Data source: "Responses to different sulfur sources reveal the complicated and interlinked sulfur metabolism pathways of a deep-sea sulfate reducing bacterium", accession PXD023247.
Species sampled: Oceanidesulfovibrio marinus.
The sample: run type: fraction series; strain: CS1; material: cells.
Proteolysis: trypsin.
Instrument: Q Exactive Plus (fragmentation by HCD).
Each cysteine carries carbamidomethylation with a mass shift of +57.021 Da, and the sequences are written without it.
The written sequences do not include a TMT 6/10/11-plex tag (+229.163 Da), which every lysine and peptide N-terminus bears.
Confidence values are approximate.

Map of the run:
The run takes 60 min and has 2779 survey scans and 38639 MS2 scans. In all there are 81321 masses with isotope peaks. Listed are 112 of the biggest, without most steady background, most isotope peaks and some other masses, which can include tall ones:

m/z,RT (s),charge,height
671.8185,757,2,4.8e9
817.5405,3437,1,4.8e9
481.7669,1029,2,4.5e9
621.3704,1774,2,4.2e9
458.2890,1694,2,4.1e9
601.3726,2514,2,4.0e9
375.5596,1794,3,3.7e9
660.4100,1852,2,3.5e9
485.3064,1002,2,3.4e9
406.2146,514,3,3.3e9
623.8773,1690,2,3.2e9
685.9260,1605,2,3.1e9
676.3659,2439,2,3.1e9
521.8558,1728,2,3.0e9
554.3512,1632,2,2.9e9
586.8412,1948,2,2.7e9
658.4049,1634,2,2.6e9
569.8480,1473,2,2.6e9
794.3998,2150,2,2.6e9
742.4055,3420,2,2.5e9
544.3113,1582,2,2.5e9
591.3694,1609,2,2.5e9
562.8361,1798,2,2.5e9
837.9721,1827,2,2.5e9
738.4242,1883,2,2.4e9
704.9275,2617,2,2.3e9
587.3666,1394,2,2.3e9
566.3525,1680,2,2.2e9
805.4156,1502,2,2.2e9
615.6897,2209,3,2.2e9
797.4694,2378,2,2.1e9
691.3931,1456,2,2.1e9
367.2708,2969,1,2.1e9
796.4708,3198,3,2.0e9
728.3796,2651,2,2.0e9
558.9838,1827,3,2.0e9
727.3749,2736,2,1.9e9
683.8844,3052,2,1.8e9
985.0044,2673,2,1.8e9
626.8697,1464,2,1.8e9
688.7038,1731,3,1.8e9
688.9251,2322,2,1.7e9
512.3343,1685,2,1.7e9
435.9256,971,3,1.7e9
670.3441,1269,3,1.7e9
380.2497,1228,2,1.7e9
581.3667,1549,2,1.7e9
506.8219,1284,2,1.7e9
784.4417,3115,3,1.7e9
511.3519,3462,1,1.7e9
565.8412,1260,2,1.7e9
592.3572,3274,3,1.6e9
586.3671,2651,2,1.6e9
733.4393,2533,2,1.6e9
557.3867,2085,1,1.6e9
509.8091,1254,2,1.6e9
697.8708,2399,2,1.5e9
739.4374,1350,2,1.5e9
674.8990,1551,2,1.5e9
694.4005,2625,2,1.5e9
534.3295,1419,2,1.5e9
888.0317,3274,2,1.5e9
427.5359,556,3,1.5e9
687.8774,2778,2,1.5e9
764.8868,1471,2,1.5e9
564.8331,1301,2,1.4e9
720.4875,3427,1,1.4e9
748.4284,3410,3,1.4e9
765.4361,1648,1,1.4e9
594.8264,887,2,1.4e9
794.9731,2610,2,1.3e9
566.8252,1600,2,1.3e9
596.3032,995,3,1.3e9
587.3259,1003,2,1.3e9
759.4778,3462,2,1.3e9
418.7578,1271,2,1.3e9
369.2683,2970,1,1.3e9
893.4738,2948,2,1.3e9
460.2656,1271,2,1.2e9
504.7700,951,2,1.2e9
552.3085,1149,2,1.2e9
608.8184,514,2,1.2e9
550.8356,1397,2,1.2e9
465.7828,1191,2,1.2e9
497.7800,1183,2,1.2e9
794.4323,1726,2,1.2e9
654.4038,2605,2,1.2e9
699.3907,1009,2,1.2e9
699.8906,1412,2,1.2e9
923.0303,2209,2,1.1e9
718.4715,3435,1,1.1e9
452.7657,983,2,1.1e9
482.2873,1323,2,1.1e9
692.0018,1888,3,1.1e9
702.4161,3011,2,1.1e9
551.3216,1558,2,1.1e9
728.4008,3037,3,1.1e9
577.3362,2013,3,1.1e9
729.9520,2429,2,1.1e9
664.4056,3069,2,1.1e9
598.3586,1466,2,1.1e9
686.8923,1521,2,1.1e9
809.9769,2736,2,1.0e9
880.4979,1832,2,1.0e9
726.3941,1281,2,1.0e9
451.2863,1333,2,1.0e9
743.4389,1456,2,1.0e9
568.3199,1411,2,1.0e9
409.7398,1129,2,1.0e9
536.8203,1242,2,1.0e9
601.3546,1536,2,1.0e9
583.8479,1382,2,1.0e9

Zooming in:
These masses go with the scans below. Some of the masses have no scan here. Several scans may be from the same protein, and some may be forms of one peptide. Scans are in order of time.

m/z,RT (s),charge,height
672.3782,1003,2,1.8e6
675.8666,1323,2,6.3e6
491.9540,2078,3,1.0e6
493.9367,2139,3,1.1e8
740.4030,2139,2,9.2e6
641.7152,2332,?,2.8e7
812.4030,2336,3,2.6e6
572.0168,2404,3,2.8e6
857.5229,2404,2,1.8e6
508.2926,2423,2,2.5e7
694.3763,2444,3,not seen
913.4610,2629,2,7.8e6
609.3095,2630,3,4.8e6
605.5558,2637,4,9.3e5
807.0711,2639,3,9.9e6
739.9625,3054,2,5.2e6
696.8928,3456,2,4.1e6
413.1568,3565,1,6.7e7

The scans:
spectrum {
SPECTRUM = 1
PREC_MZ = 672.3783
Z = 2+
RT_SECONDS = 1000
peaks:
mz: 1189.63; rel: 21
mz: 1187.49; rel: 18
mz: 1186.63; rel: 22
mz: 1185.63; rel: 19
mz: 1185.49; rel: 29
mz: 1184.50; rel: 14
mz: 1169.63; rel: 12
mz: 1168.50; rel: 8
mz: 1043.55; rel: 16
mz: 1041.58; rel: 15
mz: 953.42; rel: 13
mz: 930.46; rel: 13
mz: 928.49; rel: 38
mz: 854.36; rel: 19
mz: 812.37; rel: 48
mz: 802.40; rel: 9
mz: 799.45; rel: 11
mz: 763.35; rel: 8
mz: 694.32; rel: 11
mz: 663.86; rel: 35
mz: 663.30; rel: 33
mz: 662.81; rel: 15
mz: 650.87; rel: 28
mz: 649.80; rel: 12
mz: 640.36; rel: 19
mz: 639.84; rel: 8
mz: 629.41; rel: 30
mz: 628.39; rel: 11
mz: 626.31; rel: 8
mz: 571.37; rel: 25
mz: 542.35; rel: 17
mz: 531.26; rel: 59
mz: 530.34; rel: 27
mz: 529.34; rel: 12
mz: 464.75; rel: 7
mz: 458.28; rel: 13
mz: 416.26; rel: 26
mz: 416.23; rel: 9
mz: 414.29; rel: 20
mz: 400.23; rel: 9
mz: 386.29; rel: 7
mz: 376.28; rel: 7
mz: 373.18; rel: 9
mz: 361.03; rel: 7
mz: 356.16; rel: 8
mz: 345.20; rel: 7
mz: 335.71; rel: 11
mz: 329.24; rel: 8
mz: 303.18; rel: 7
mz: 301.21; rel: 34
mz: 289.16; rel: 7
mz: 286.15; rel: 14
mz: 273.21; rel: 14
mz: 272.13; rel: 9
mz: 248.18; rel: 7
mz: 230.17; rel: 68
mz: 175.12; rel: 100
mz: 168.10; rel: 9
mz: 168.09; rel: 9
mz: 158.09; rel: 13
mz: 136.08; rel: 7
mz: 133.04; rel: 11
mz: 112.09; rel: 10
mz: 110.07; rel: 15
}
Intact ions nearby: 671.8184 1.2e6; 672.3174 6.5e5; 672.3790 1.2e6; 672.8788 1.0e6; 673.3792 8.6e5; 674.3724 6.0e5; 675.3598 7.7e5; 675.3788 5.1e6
First choice: AIQEQEIQR
ID confidence: firm
Peak identities:
- 175.12: y(1)
- 303.18: y(2)
- 416.26: y(3)
- 802.40: y(6)
- 930.46: y(7)
- 1043.55: y(8)
- 301.21: b(1)
- 414.29: b(2)
- 542.35: b(3)
- 799.45: b(5)
- 928.49: b(6)
- 1041.58: b(7)
- 1169.63: b(8)
- 158.09: y(1)-17
- 286.15: y(2)-17
- 273.21: a(1)
- 386.29: a(2)
- 663.86: parent-17^2
- 112.09: imm R-17
- 230.17: cleaved tag
Likely interfering peptide: GEDYCVTNR/2 at m/z 671.82, with y(2) 289.16, b(2) 416.23, b(3) 531.26, b(4) 694.32, y(6) 812.37, b(5) 854.36, b(6) 953.42

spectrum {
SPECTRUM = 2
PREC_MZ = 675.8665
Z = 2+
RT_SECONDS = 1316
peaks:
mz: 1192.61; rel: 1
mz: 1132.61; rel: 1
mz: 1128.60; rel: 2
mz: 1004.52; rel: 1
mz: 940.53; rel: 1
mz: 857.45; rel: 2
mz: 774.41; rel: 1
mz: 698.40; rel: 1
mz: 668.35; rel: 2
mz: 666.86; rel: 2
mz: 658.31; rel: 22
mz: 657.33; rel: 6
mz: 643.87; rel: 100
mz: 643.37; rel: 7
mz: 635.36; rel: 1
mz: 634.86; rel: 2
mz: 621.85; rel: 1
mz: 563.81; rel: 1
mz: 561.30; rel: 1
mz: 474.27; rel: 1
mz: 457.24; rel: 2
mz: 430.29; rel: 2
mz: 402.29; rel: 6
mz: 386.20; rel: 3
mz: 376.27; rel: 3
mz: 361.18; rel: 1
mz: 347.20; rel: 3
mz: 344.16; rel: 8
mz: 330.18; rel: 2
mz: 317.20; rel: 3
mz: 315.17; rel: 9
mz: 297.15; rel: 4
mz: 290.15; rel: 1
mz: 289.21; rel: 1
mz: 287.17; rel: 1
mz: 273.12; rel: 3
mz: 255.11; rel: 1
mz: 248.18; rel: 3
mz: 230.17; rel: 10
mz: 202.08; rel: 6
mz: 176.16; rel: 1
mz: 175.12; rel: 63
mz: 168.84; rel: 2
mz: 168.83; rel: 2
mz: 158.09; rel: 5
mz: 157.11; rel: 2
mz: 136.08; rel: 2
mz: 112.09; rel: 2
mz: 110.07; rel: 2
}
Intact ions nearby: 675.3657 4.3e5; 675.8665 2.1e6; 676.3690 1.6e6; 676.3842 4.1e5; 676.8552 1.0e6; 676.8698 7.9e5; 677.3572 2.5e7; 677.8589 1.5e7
First choice: SIM(ox)ANIETAR
ID confidence: firm
Peak identities:
- 175.12: y(1)
- 347.20: y(3)
- 774.41: y(7)
- 317.20: b(1)
- 430.29: b(2)
- 1004.52: b(7)
- 157.11: y(1)-18
- 158.09: y(1)-17
- 330.18: y(3)-17
- 857.45: y(8)-64
- 698.40: b(5)-64
- 940.53: b(7)-64
- 289.21: a(1)
- 402.29: a(2)
- 643.87: parent-64^2
- 666.86: parent-18^2
- 112.09: imm R-17
- 230.17: cleaved tag

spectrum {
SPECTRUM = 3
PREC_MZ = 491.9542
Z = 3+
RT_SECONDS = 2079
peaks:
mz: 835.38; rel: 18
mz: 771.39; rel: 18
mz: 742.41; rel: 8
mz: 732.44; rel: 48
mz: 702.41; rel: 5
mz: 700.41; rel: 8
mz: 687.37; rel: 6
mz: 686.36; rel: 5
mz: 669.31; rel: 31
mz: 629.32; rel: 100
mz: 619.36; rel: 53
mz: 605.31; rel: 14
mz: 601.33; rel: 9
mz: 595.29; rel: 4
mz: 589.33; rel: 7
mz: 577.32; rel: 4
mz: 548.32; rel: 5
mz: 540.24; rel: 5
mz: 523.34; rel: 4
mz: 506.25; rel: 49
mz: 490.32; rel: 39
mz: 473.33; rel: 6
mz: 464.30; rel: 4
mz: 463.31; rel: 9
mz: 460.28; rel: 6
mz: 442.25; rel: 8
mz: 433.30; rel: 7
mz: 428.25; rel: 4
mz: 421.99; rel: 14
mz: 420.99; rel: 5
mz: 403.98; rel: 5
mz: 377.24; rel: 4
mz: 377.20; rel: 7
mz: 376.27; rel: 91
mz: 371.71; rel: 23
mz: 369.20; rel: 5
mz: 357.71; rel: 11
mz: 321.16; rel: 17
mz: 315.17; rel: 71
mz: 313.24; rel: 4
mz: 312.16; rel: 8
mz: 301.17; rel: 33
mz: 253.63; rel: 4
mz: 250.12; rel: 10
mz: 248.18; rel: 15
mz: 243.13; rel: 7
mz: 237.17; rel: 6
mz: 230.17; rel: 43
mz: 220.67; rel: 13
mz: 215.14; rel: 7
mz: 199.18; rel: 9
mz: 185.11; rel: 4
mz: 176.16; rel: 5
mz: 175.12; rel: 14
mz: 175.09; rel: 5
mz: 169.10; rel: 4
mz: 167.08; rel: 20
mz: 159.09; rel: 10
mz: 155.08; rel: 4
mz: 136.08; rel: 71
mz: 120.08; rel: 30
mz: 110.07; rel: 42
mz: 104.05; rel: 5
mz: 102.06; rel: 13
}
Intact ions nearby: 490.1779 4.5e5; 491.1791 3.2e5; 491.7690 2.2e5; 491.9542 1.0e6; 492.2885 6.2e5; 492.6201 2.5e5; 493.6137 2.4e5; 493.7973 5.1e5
First choice: FDHILENK
ID confidence: firm
Peak identities:
- 376.27: y(1)
- 490.32: y(2)
- 619.36: y(3)
- 732.44: y(4)
- 377.24: b(1)
- 629.32: b(3)
- 315.17: b(3)^2
- 742.41: b(4)
- 371.71: b(4)^2
- 428.25: b(5)^2
- 601.33: a(3)
- 215.14: int. LE-28
- 243.13: int. LE
- 102.06: imm E
- 110.07: imm H
- 120.08: imm F
- 230.17: cleaved tag

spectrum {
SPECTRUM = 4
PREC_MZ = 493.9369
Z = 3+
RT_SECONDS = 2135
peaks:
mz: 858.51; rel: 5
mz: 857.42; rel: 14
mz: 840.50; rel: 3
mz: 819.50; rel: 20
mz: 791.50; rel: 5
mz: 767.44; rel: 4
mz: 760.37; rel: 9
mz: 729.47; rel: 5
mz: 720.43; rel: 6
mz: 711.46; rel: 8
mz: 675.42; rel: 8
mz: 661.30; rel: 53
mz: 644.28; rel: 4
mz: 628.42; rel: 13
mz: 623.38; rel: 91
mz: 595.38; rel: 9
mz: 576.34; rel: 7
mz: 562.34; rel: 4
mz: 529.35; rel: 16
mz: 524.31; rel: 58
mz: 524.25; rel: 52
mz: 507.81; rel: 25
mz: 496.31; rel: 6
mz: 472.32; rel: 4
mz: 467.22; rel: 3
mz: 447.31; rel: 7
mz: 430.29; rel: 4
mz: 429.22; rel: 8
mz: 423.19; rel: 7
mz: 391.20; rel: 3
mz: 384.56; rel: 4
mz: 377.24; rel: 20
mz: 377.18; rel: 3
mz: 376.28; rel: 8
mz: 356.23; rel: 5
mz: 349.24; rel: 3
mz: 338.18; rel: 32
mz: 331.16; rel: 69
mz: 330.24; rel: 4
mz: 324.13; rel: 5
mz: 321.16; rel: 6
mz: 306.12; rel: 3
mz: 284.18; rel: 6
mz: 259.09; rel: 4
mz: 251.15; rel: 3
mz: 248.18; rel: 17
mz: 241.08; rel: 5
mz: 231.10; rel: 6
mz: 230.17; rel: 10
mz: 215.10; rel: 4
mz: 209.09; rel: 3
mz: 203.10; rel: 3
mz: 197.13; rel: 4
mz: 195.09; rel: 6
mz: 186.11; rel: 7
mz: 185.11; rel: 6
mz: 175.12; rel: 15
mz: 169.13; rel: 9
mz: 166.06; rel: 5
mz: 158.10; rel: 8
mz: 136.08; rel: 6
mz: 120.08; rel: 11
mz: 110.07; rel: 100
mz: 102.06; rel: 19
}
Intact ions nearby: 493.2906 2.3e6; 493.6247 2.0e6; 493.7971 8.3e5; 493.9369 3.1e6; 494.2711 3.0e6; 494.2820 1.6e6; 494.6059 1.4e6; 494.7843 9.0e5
First choice: FFVPVHGEYR
ID confidence: firm
Peak identities:
- 175.12: y(1)
- 338.18: y(2)
- 467.22: y(3)
- 524.25: y(4)
- 661.30: y(5)
- 331.16: y(5)^2
- 760.37: y(6)
- 857.42: y(7)
- 429.22: y(7)^2
- 377.24: b(1)
- 524.31: b(2)
- 623.38: b(3)
- 720.43: b(4)
- 819.50: b(5)
- 321.16: y(2)-17
- 644.28: y(5)-17
- 349.24: a(1)
- 496.31: a(2)
- 595.38: a(3)
- 791.50: a(5)
- 169.13: int. VP-28
- 195.09: int. HG
- 197.13: int. VP
- 306.12: int. HGE-18
- 324.13: int. HGE
- 102.06: imm E
- 110.07: imm H
- 120.08: imm F
- 136.08: imm Y
- 230.17: cleaved tag

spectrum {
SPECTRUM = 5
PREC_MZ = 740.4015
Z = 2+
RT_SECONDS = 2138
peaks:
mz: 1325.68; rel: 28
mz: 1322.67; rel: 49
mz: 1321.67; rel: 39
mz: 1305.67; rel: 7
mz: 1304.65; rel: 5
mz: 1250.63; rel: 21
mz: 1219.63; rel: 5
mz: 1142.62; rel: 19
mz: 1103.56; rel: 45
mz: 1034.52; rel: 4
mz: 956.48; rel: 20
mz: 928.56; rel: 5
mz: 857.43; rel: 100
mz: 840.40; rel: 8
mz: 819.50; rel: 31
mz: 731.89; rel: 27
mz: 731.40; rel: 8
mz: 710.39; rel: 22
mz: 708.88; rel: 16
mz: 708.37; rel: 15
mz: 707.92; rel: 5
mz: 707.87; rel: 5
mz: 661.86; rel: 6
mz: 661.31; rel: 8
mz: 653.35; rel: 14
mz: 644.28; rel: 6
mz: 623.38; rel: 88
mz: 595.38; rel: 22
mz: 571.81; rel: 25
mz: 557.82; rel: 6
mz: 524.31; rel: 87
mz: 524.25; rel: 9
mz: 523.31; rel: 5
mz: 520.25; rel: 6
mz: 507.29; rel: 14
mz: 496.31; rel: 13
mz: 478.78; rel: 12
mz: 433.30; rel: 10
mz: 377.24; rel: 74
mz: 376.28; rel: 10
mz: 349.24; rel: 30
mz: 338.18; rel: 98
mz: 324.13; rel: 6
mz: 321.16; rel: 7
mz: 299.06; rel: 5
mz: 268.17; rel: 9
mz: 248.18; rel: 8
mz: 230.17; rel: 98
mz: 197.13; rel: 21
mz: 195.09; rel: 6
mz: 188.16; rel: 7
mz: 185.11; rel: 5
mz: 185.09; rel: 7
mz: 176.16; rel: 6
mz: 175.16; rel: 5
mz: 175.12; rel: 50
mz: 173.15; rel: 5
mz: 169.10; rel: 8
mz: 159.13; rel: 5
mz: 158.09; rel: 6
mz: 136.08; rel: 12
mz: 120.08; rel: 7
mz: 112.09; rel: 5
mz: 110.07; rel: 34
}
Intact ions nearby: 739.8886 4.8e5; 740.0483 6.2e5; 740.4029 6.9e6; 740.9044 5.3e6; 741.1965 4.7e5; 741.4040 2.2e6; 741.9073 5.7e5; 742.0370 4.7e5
Same neutral mass as scan 4, at another charge and at about the same time. The peaks in common include that scan's b(2), b(3), b(5), y(1), y(2), y(4), y(5) and y(7).
First choice: FFVPVHGEYR
ID confidence: firm
Peak identities:
- 175.12: y(1)
- 338.18: y(2)
- 524.25: y(4)
- 661.31: y(5)
- 857.43: y(7)
- 1103.56: y(9)
- 377.24: b(1)
- 524.31: b(2)
- 623.38: b(3)
- 819.50: b(5)
- 478.78: b(6)^2
- 507.29: b(7)^2
- 1142.62: b(8)
- 571.81: b(8)^2
- 1305.67: b(9)
- 653.35: b(9)^2
- 158.09: y(1)-17
- 321.16: y(2)-17
- 644.28: y(5)-17
- 840.40: y(7)-17
- 349.24: a(1)
- 496.31: a(2)
- 595.38: a(3)
- 731.40: parent-18^2
- 731.89: parent-17^2
- 195.09: int. HG
- 197.13: int. VP
- 324.13: int. HGE
- 520.25: int. PVHGE
- 110.07: imm H
- 112.09: imm R-17
- 120.08: imm F
- 136.08: imm Y
- 230.17: cleaved tag

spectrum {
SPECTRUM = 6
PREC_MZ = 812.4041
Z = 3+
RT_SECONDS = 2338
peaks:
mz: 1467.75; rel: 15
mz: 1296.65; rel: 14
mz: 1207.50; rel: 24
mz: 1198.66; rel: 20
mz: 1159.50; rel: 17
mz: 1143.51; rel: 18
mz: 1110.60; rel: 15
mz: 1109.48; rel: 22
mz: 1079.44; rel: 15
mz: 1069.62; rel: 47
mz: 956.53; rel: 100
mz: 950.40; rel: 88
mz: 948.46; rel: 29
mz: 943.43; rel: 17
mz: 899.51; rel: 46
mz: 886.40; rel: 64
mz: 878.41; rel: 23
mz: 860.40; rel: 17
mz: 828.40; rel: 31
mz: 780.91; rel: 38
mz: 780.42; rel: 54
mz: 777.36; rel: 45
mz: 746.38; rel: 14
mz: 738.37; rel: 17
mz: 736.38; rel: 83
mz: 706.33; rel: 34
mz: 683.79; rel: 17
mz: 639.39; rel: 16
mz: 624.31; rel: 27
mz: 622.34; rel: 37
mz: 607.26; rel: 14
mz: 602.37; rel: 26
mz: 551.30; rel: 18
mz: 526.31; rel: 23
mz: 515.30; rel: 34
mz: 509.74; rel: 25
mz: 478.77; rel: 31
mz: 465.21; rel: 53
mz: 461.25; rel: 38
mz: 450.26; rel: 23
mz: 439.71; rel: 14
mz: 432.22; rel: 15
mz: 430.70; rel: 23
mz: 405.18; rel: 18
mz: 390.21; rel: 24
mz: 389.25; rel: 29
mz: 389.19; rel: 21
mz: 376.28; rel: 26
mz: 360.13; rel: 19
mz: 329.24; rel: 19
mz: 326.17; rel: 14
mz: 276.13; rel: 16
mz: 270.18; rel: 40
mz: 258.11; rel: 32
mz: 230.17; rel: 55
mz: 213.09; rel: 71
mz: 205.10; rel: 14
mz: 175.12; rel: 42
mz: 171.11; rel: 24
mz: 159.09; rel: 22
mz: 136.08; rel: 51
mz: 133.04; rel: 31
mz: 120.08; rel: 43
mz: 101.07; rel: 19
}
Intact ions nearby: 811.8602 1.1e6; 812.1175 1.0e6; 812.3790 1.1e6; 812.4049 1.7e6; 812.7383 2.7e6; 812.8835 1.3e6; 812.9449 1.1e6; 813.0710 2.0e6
First choice: M(ox)DDVATCAQEIGPYLHTLR
ID confidence: firm
Peak identities:
- 175.12: y(1)
- 389.25: y(3)
- 526.31: y(4)
- 639.39: y(5)
- 899.51: y(7)
- 450.26: y(7)^2
- 956.53: y(8)
- 478.77: y(8)^2
- 1069.62: y(9)
- 1198.66: y(10)
- 607.26: b(3)
- 706.33: b(4)
- 777.36: b(5)
- 878.41: b(6)
- 1109.48: b(8)
- 860.40: b(6)-18
- 360.13: int. CAQ
- 101.07: imm Q
- 133.04: imm C(cam)
- 136.08: imm Y
- 230.17: cleaved tag

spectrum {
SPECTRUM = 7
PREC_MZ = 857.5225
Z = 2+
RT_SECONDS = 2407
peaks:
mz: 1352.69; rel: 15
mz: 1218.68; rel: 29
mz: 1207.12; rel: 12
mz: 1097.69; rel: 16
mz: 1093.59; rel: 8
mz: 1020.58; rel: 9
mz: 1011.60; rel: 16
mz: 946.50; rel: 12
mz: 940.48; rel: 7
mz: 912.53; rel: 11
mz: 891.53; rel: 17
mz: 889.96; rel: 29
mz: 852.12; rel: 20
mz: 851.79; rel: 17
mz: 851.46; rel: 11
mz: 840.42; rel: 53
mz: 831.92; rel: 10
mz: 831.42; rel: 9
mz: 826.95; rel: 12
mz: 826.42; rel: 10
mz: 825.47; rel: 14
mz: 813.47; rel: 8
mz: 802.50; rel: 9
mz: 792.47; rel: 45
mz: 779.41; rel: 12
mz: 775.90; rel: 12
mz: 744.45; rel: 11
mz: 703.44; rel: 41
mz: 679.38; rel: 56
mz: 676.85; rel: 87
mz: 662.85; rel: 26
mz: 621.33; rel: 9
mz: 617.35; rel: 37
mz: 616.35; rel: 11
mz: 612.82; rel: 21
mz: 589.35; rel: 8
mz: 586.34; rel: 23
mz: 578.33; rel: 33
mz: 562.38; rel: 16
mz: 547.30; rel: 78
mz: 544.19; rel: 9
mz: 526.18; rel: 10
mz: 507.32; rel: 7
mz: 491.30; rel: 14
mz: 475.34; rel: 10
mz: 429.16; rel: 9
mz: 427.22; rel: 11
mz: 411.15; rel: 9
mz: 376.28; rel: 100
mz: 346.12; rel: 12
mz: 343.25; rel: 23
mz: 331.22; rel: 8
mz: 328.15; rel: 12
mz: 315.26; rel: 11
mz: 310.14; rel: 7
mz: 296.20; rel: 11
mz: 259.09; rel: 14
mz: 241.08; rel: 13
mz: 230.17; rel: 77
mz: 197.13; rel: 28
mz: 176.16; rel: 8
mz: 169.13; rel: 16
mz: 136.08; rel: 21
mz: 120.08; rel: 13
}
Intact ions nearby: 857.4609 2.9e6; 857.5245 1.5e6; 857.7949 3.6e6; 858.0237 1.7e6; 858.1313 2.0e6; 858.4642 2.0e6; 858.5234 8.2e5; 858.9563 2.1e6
First choice: TTGQPVVVPVMK
ID confidence: firm
Peak identities:
- 376.28: y(1)
- 507.32: y(2)
- 703.44: y(4)
- 802.50: y(5)
- 1097.69: y(8)
- 331.22: b(1)
- 617.35: b(4)
- 813.47: b(6)
- 912.53: b(7)
- 1011.60: b(8)
- 589.35: y(3)-17
- 230.17: cleaved tag

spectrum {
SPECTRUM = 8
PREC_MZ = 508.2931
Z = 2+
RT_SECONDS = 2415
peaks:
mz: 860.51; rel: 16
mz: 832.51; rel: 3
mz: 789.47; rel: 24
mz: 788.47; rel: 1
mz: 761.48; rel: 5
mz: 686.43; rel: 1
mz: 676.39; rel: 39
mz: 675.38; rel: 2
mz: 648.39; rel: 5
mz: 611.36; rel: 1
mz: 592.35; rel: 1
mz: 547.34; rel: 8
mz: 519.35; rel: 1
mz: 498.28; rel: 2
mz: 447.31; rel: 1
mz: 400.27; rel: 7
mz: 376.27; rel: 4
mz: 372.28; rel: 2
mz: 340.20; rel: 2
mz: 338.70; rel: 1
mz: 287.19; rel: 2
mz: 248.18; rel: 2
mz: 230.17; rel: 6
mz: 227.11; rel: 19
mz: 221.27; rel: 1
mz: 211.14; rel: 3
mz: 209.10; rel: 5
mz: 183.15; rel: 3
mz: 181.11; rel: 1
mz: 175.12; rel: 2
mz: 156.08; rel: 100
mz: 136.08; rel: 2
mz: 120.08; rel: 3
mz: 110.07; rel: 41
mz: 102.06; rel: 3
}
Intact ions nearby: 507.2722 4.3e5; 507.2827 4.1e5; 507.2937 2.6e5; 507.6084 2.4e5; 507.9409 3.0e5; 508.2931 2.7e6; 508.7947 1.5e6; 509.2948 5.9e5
First choice: GLFELAH
ID confidence: firm
Peak identities:
- 156.08: y(1)
- 227.11: y(2)
- 340.20: y(3)
- 287.19: b(1)
- 400.27: b(2)
- 547.34: b(3)
- 676.39: b(4)
- 789.47: b(5)
- 860.51: b(6)
- 209.10: y(2)-18
- 372.28: a(2)
- 519.35: a(3)
- 648.39: a(4)
- 761.48: a(5)
- 832.51: a(6)
- 102.06: imm E
- 110.07: imm H
- 120.08: imm F
- 230.17: cleaved tag

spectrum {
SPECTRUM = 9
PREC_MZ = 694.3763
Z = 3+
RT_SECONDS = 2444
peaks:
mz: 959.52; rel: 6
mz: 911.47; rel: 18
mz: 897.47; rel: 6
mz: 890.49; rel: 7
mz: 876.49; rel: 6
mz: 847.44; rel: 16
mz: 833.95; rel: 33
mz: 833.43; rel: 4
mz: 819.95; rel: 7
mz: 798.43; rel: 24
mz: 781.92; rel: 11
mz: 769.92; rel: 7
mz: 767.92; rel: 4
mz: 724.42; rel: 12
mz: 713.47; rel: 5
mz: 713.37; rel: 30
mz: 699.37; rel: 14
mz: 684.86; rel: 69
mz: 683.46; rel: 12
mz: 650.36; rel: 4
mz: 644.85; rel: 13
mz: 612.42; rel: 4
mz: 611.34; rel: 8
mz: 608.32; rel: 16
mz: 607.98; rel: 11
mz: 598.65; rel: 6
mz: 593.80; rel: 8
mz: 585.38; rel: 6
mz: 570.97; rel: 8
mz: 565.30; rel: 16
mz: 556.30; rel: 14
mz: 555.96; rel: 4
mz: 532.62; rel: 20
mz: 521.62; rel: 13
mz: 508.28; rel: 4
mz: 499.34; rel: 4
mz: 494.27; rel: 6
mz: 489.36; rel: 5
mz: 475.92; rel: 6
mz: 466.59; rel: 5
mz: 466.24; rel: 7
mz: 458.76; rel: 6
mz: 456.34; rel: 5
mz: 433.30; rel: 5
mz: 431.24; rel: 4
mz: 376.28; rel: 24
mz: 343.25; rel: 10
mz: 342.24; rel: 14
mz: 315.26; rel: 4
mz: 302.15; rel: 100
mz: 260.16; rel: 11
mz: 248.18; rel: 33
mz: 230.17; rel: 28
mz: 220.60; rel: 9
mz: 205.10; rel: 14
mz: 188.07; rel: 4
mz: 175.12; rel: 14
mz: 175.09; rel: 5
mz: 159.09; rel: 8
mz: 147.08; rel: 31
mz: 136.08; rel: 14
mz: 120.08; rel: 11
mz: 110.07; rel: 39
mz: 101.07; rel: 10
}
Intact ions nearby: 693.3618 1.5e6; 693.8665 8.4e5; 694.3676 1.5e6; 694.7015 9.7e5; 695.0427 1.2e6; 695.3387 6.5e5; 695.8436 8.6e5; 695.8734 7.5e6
First choice: GIVLTHGHEDHIGALPW
ID confidence: firm
Peak identities:
- 205.10: y(1)
- 302.15: y(2)
- 499.34: b(3)
- 612.42: b(4)
- 713.47: b(5)
- 644.85: b(10)^2
- 713.37: b(11)^2
- 769.92: b(12)^2
- 798.43: b(13)^2
- 833.95: b(14)^2
- 890.49: b(15)^2
- 110.07: imm H
- 159.09: imm W
- 230.17: cleaved tag

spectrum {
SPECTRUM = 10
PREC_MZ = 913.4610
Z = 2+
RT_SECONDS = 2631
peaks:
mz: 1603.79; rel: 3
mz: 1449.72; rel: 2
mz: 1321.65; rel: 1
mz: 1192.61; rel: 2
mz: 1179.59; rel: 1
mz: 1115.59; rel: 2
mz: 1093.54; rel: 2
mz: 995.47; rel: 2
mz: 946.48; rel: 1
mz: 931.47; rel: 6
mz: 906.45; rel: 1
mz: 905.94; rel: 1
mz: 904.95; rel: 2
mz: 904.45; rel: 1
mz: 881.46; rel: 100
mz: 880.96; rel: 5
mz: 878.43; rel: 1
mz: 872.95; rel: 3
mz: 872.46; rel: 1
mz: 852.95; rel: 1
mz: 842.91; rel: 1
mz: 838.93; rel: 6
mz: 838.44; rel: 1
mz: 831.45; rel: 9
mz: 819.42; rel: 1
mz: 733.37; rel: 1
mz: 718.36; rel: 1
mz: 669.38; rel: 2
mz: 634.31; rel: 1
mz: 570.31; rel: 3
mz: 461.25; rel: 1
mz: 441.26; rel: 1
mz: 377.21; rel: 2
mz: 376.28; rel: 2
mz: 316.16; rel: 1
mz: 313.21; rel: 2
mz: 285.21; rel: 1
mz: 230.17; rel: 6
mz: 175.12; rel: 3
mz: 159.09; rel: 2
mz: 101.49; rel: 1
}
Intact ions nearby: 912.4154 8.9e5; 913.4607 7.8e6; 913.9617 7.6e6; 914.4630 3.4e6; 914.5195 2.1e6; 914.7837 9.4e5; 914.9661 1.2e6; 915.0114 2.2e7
First choice: M(ox)QEVFDLAWQTGR
ID confidence: firm
Peak identities:
- 175.12: y(1)
- 461.25: y(4)
- 718.36: y(6)
- 831.45: y(7)
- 946.48: y(8)
- 1093.54: y(9)
- 1192.61: y(10)
- 1321.65: y(11)
- 1449.72: y(12)
- 377.21: b(1)
- 634.31: b(3)
- 733.37: b(4)
- 995.47: b(6)
- 1179.59: b(8)
- 316.16: y(3)-17
- 441.26: b(2)-64
- 570.31: b(3)-64
- 669.38: b(4)-64
- 931.47: b(6)-64
- 1115.59: b(8)-64
- 881.46: parent-64^2
- 904.45: parent-18^2
- 159.09: imm W
- 230.17: cleaved tag
- 904.95: parent-18^2 iso1

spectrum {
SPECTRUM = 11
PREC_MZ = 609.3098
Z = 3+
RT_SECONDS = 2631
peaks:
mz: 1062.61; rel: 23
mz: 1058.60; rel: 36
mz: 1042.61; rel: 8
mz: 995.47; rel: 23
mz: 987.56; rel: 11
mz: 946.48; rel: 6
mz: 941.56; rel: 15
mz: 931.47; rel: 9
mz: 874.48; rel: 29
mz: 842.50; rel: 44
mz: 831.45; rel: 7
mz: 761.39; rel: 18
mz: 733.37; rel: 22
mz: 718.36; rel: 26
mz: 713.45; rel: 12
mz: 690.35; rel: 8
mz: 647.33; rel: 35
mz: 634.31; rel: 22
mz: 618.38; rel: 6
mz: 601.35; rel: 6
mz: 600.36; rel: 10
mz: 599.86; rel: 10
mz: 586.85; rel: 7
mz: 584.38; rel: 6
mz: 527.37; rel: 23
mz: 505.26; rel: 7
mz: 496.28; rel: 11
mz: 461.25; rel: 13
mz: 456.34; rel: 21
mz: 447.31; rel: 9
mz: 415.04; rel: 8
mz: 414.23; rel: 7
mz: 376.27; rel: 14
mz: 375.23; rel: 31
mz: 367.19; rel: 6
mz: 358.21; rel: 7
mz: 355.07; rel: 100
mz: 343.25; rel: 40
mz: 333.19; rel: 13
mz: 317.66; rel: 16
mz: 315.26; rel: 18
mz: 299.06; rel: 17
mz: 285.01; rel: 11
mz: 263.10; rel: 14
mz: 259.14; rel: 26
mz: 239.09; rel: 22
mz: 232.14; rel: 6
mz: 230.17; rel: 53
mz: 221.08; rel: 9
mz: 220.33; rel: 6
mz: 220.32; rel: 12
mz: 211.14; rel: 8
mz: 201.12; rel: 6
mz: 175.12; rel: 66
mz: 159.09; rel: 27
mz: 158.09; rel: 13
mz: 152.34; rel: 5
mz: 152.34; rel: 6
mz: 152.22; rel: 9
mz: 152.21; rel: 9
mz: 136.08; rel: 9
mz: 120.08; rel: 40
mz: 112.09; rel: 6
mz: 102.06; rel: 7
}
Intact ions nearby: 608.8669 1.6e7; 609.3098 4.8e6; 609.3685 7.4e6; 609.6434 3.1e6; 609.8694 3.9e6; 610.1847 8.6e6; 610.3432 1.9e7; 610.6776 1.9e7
The same neutral mass as scan 10, at another charge and at about the same time. Recurring here: that scan's b(3), b(4), b(6), y(1), y(4), y(6), y(7) and y(8).
First choice: M(ox)QEVFDLAWQTGR
ID confidence: firm
Peak identities:
- 175.12: y(1)
- 232.14: y(2)
- 333.19: y(3)
- 461.25: y(4)
- 647.33: y(5)
- 718.36: y(6)
- 831.45: y(7)
- 946.48: y(8)
- 505.26: b(2)
- 634.31: b(3)
- 733.37: b(4)
- 995.47: b(6)
- 158.09: y(1)-17
- 931.47: b(6)-64
- 102.06: imm E
- 112.09: imm R-17
- 120.08: imm F
- 159.09: imm W
- 230.17: cleaved tag

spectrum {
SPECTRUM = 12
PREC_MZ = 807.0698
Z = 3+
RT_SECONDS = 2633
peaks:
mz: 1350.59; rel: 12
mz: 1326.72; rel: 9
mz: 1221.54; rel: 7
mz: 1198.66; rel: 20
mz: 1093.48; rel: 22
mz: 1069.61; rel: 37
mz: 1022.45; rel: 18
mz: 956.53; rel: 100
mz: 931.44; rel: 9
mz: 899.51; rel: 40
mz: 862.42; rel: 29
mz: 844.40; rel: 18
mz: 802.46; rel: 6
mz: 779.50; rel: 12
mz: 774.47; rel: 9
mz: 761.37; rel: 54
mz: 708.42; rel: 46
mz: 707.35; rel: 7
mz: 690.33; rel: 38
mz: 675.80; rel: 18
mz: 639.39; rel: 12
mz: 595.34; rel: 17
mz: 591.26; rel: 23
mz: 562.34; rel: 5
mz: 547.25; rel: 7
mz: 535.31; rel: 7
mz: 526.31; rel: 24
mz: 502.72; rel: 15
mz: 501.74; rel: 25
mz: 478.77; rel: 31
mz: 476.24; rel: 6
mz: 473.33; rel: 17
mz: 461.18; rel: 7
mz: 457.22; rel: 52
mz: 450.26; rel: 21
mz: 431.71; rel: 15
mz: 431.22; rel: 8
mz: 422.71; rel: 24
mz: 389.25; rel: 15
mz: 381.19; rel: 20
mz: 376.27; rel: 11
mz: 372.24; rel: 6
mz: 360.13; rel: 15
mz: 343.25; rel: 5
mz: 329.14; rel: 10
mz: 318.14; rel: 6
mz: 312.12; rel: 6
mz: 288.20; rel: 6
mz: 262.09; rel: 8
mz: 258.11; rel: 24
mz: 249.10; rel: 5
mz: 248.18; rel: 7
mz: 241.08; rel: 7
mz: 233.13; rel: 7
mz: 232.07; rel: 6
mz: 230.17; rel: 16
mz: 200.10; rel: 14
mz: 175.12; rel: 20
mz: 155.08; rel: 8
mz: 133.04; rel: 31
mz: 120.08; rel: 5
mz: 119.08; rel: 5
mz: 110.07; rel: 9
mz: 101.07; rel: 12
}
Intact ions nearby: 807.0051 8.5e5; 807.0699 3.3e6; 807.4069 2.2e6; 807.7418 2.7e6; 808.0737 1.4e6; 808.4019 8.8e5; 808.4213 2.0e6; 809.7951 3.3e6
Compared with scan 6, this peptide measures about 16.00 Da lighter. Shared peaks include scan 6's y(4), y(5), y(7), y(7)^2, y(8), y(8)^2, y(9) and y(10). Shifted by that mass: scan 6's b(3) to 591.26, b(4) to 690.33, b(5) to 761.37, b(6) to 862.42, b(8) to 1093.48.
First choice: MDDVATCAQEIGPYLHTLR
ID confidence: firm
Peak identities:
- 175.12: y(1)
- 288.20: y(2)
- 389.25: y(3)
- 526.31: y(4)
- 639.39: y(5)
- 802.46: y(6)
- 899.51: y(7)
- 450.26: y(7)^2
- 956.53: y(8)
- 478.77: y(8)^2
- 1069.61: y(9)
- 535.31: y(9)^2
- 1198.66: y(10)
- 1326.72: y(11)
- 476.24: b(2)
- 591.26: b(3)
- 690.33: b(4)
- 761.37: b(5)
- 862.42: b(6)
- 1022.45: b(7)
- 1093.48: b(8)
- 1221.54: b(9)
- 1350.59: b(10)
- 844.40: b(6)-18
- 155.08: int. GP
- 200.10: int. AQ
- 232.07: int. CA
- 258.11: int. QE
- 262.09: int. TC
- 318.14: int. GPY
- 329.14: int. AQE
- 360.13: int. CAQ
- 461.18: int. TCAQ
- 101.07: imm Q
- 110.07: imm H
- 133.04: imm C(cam)
- 230.17: cleaved tag

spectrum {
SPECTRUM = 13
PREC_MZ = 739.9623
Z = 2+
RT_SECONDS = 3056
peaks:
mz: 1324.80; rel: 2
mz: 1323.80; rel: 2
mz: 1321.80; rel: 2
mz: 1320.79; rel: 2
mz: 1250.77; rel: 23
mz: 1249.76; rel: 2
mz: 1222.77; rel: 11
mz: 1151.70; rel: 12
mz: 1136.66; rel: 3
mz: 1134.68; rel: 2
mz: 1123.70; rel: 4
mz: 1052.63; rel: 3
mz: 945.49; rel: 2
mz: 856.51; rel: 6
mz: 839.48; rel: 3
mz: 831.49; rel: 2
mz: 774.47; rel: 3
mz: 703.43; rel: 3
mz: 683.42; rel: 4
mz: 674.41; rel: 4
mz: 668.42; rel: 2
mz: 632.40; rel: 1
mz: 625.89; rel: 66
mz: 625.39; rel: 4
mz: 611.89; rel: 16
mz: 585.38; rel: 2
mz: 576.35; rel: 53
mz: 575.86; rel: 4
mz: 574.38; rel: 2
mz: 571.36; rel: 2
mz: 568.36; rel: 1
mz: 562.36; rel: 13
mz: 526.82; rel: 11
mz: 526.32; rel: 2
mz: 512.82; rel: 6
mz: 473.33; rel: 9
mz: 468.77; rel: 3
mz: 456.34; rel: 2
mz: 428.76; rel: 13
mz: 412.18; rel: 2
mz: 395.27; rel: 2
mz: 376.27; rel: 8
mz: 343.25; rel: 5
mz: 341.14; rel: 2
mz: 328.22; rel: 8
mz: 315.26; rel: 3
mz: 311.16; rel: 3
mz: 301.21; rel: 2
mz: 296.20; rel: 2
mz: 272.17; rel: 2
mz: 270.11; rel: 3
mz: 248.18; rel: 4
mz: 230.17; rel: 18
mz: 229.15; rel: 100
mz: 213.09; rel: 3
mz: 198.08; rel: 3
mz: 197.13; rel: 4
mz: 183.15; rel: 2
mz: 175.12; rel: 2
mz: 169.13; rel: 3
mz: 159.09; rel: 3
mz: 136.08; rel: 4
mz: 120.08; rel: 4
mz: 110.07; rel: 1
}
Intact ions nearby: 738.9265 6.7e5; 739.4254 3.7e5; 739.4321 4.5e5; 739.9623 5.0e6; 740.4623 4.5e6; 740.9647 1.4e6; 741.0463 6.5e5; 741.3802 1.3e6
First choice: ILERDPVVVPL
ID confidence: firm
Peak identities:
- 229.15: y(2)
- 328.22: y(3)
- 1136.66: y(10)
- 343.25: b(1)
- 456.34: b(2)
- 585.38: b(3)
- 856.51: b(5)
- 428.76: b(5)^2
- 1052.63: b(7)
- 526.82: b(7)^2
- 1151.70: b(8)
- 576.35: b(8)^2
- 1250.77: b(9)
- 625.89: b(9)^2
- 674.41: b(10)^2
- 839.48: b(5)-17
- 468.77: b(6)-17^2
- 1134.68: b(8)-17
- 315.26: a(1)
- 1123.70: a(8)
- 1222.77: a(9)
- 169.13: int. PV-28
- 197.13: int. PV
- 213.09: int. DP
- 296.20: int. PVV
- 395.27: int. PVVV
- 230.17: cleaved tag

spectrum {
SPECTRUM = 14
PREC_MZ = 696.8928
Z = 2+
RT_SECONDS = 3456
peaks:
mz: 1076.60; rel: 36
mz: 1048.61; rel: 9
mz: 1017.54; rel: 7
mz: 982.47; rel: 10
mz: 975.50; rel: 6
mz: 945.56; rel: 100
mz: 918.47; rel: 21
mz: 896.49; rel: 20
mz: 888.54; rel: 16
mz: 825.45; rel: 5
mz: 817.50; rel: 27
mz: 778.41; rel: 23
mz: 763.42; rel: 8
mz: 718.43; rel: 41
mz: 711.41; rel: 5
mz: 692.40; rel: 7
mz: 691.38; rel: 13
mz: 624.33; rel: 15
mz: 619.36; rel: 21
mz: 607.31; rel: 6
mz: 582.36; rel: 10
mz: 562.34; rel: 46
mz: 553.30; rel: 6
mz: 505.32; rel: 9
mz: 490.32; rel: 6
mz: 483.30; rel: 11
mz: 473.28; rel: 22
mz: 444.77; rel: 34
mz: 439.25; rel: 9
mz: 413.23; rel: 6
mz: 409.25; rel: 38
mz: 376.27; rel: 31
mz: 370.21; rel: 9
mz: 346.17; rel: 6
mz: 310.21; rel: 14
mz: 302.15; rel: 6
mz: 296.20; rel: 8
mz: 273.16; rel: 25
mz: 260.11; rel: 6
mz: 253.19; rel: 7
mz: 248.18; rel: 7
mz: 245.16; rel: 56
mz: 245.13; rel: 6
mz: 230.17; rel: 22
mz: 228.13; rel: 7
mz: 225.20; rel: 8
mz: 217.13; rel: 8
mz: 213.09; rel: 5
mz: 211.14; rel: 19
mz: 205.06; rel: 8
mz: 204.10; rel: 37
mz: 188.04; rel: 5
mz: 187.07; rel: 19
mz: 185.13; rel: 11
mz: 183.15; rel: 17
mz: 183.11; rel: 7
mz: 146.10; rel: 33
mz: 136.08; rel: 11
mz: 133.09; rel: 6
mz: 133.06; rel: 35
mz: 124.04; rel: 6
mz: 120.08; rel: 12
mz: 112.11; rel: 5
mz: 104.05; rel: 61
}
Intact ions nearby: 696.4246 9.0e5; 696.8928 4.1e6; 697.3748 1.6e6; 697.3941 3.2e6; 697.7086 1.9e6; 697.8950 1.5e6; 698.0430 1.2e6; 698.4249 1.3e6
First choice: FLEVVAGMIAN
ID confidence: firm
Peak identities:
- 133.06: y(1)
- 204.10: y(2)
- 490.32: b(2)
- 619.36: b(3)
- 718.43: b(4)
- 817.50: b(5)
- 888.54: b(6)
- 945.56: b(7)
- 1076.60: b(8)
- 187.07: y(2)-17
- 1048.61: a(8)
- 228.13: int. VAG
- 260.11: int. AGM
- 302.15: int. GMI
- 104.05: imm M
- 120.08: imm F
- 230.17: cleaved tag

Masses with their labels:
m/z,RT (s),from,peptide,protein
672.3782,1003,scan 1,AIQEQEIQR,GAF domain-containing protein (A0A6P1ZES4)
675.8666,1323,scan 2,SIM(ox)ANIETAR,rnj
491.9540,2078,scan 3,FDHILENK,rnj
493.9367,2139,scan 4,FFVPVHGEYR,rnj
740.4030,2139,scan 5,FFVPVHGEYR,rnj
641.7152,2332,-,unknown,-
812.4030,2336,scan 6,M(ox)DDVATCAQEIGPYLHTLR,GAF domain-containing protein (A0A6P1ZES4)
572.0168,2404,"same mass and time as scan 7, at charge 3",TTGQPVVVPVMK,GAF domain-containing protein (A0A6P1ZES4)
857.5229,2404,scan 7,TTGQPVVVPVMK,GAF domain-containing protein (A0A6P1ZES4)
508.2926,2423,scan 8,GLFELAH,GAF domain-containing protein (A0A6P1ZES4)
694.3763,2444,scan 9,GIVLTHGHEDHIGALPW,rnj
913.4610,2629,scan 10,M(ox)QEVFDLAWQTGR,rnj
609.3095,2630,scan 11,M(ox)QEVFDLAWQTGR,rnj
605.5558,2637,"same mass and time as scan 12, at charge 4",MDDVATCAQEIGPYLHTLR,GAF domain-containing protein (A0A6P1ZES4)
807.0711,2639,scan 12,MDDVATCAQEIGPYLHTLR,GAF domain-containing protein (A0A6P1ZES4)
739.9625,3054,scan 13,ILERDPVVVPL,rnj
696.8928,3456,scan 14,FLEVVAGMIAN,GAF domain-containing protein (A0A6P1ZES4)
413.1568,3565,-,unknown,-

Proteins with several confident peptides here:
- Scans 1, 6, 7, 8, 12 and 14: 5 peptides of GAF domain-containing protein (DQK91_13385, A0A6P1ZES4). These scans cover residues 1-19, 91-102, 164-174, 294-300 and 323-331 of its 526 residues.
- Scans 2, 3, 4, 5, 9, 10, 11 and 13: 6 peptides of Ribonuclease J (rnj, A0ABX6NHR6). These scans cover residues 55-62, 67-83, 237-249, 257-266, 384-393 and 538-548 of its 552 residues.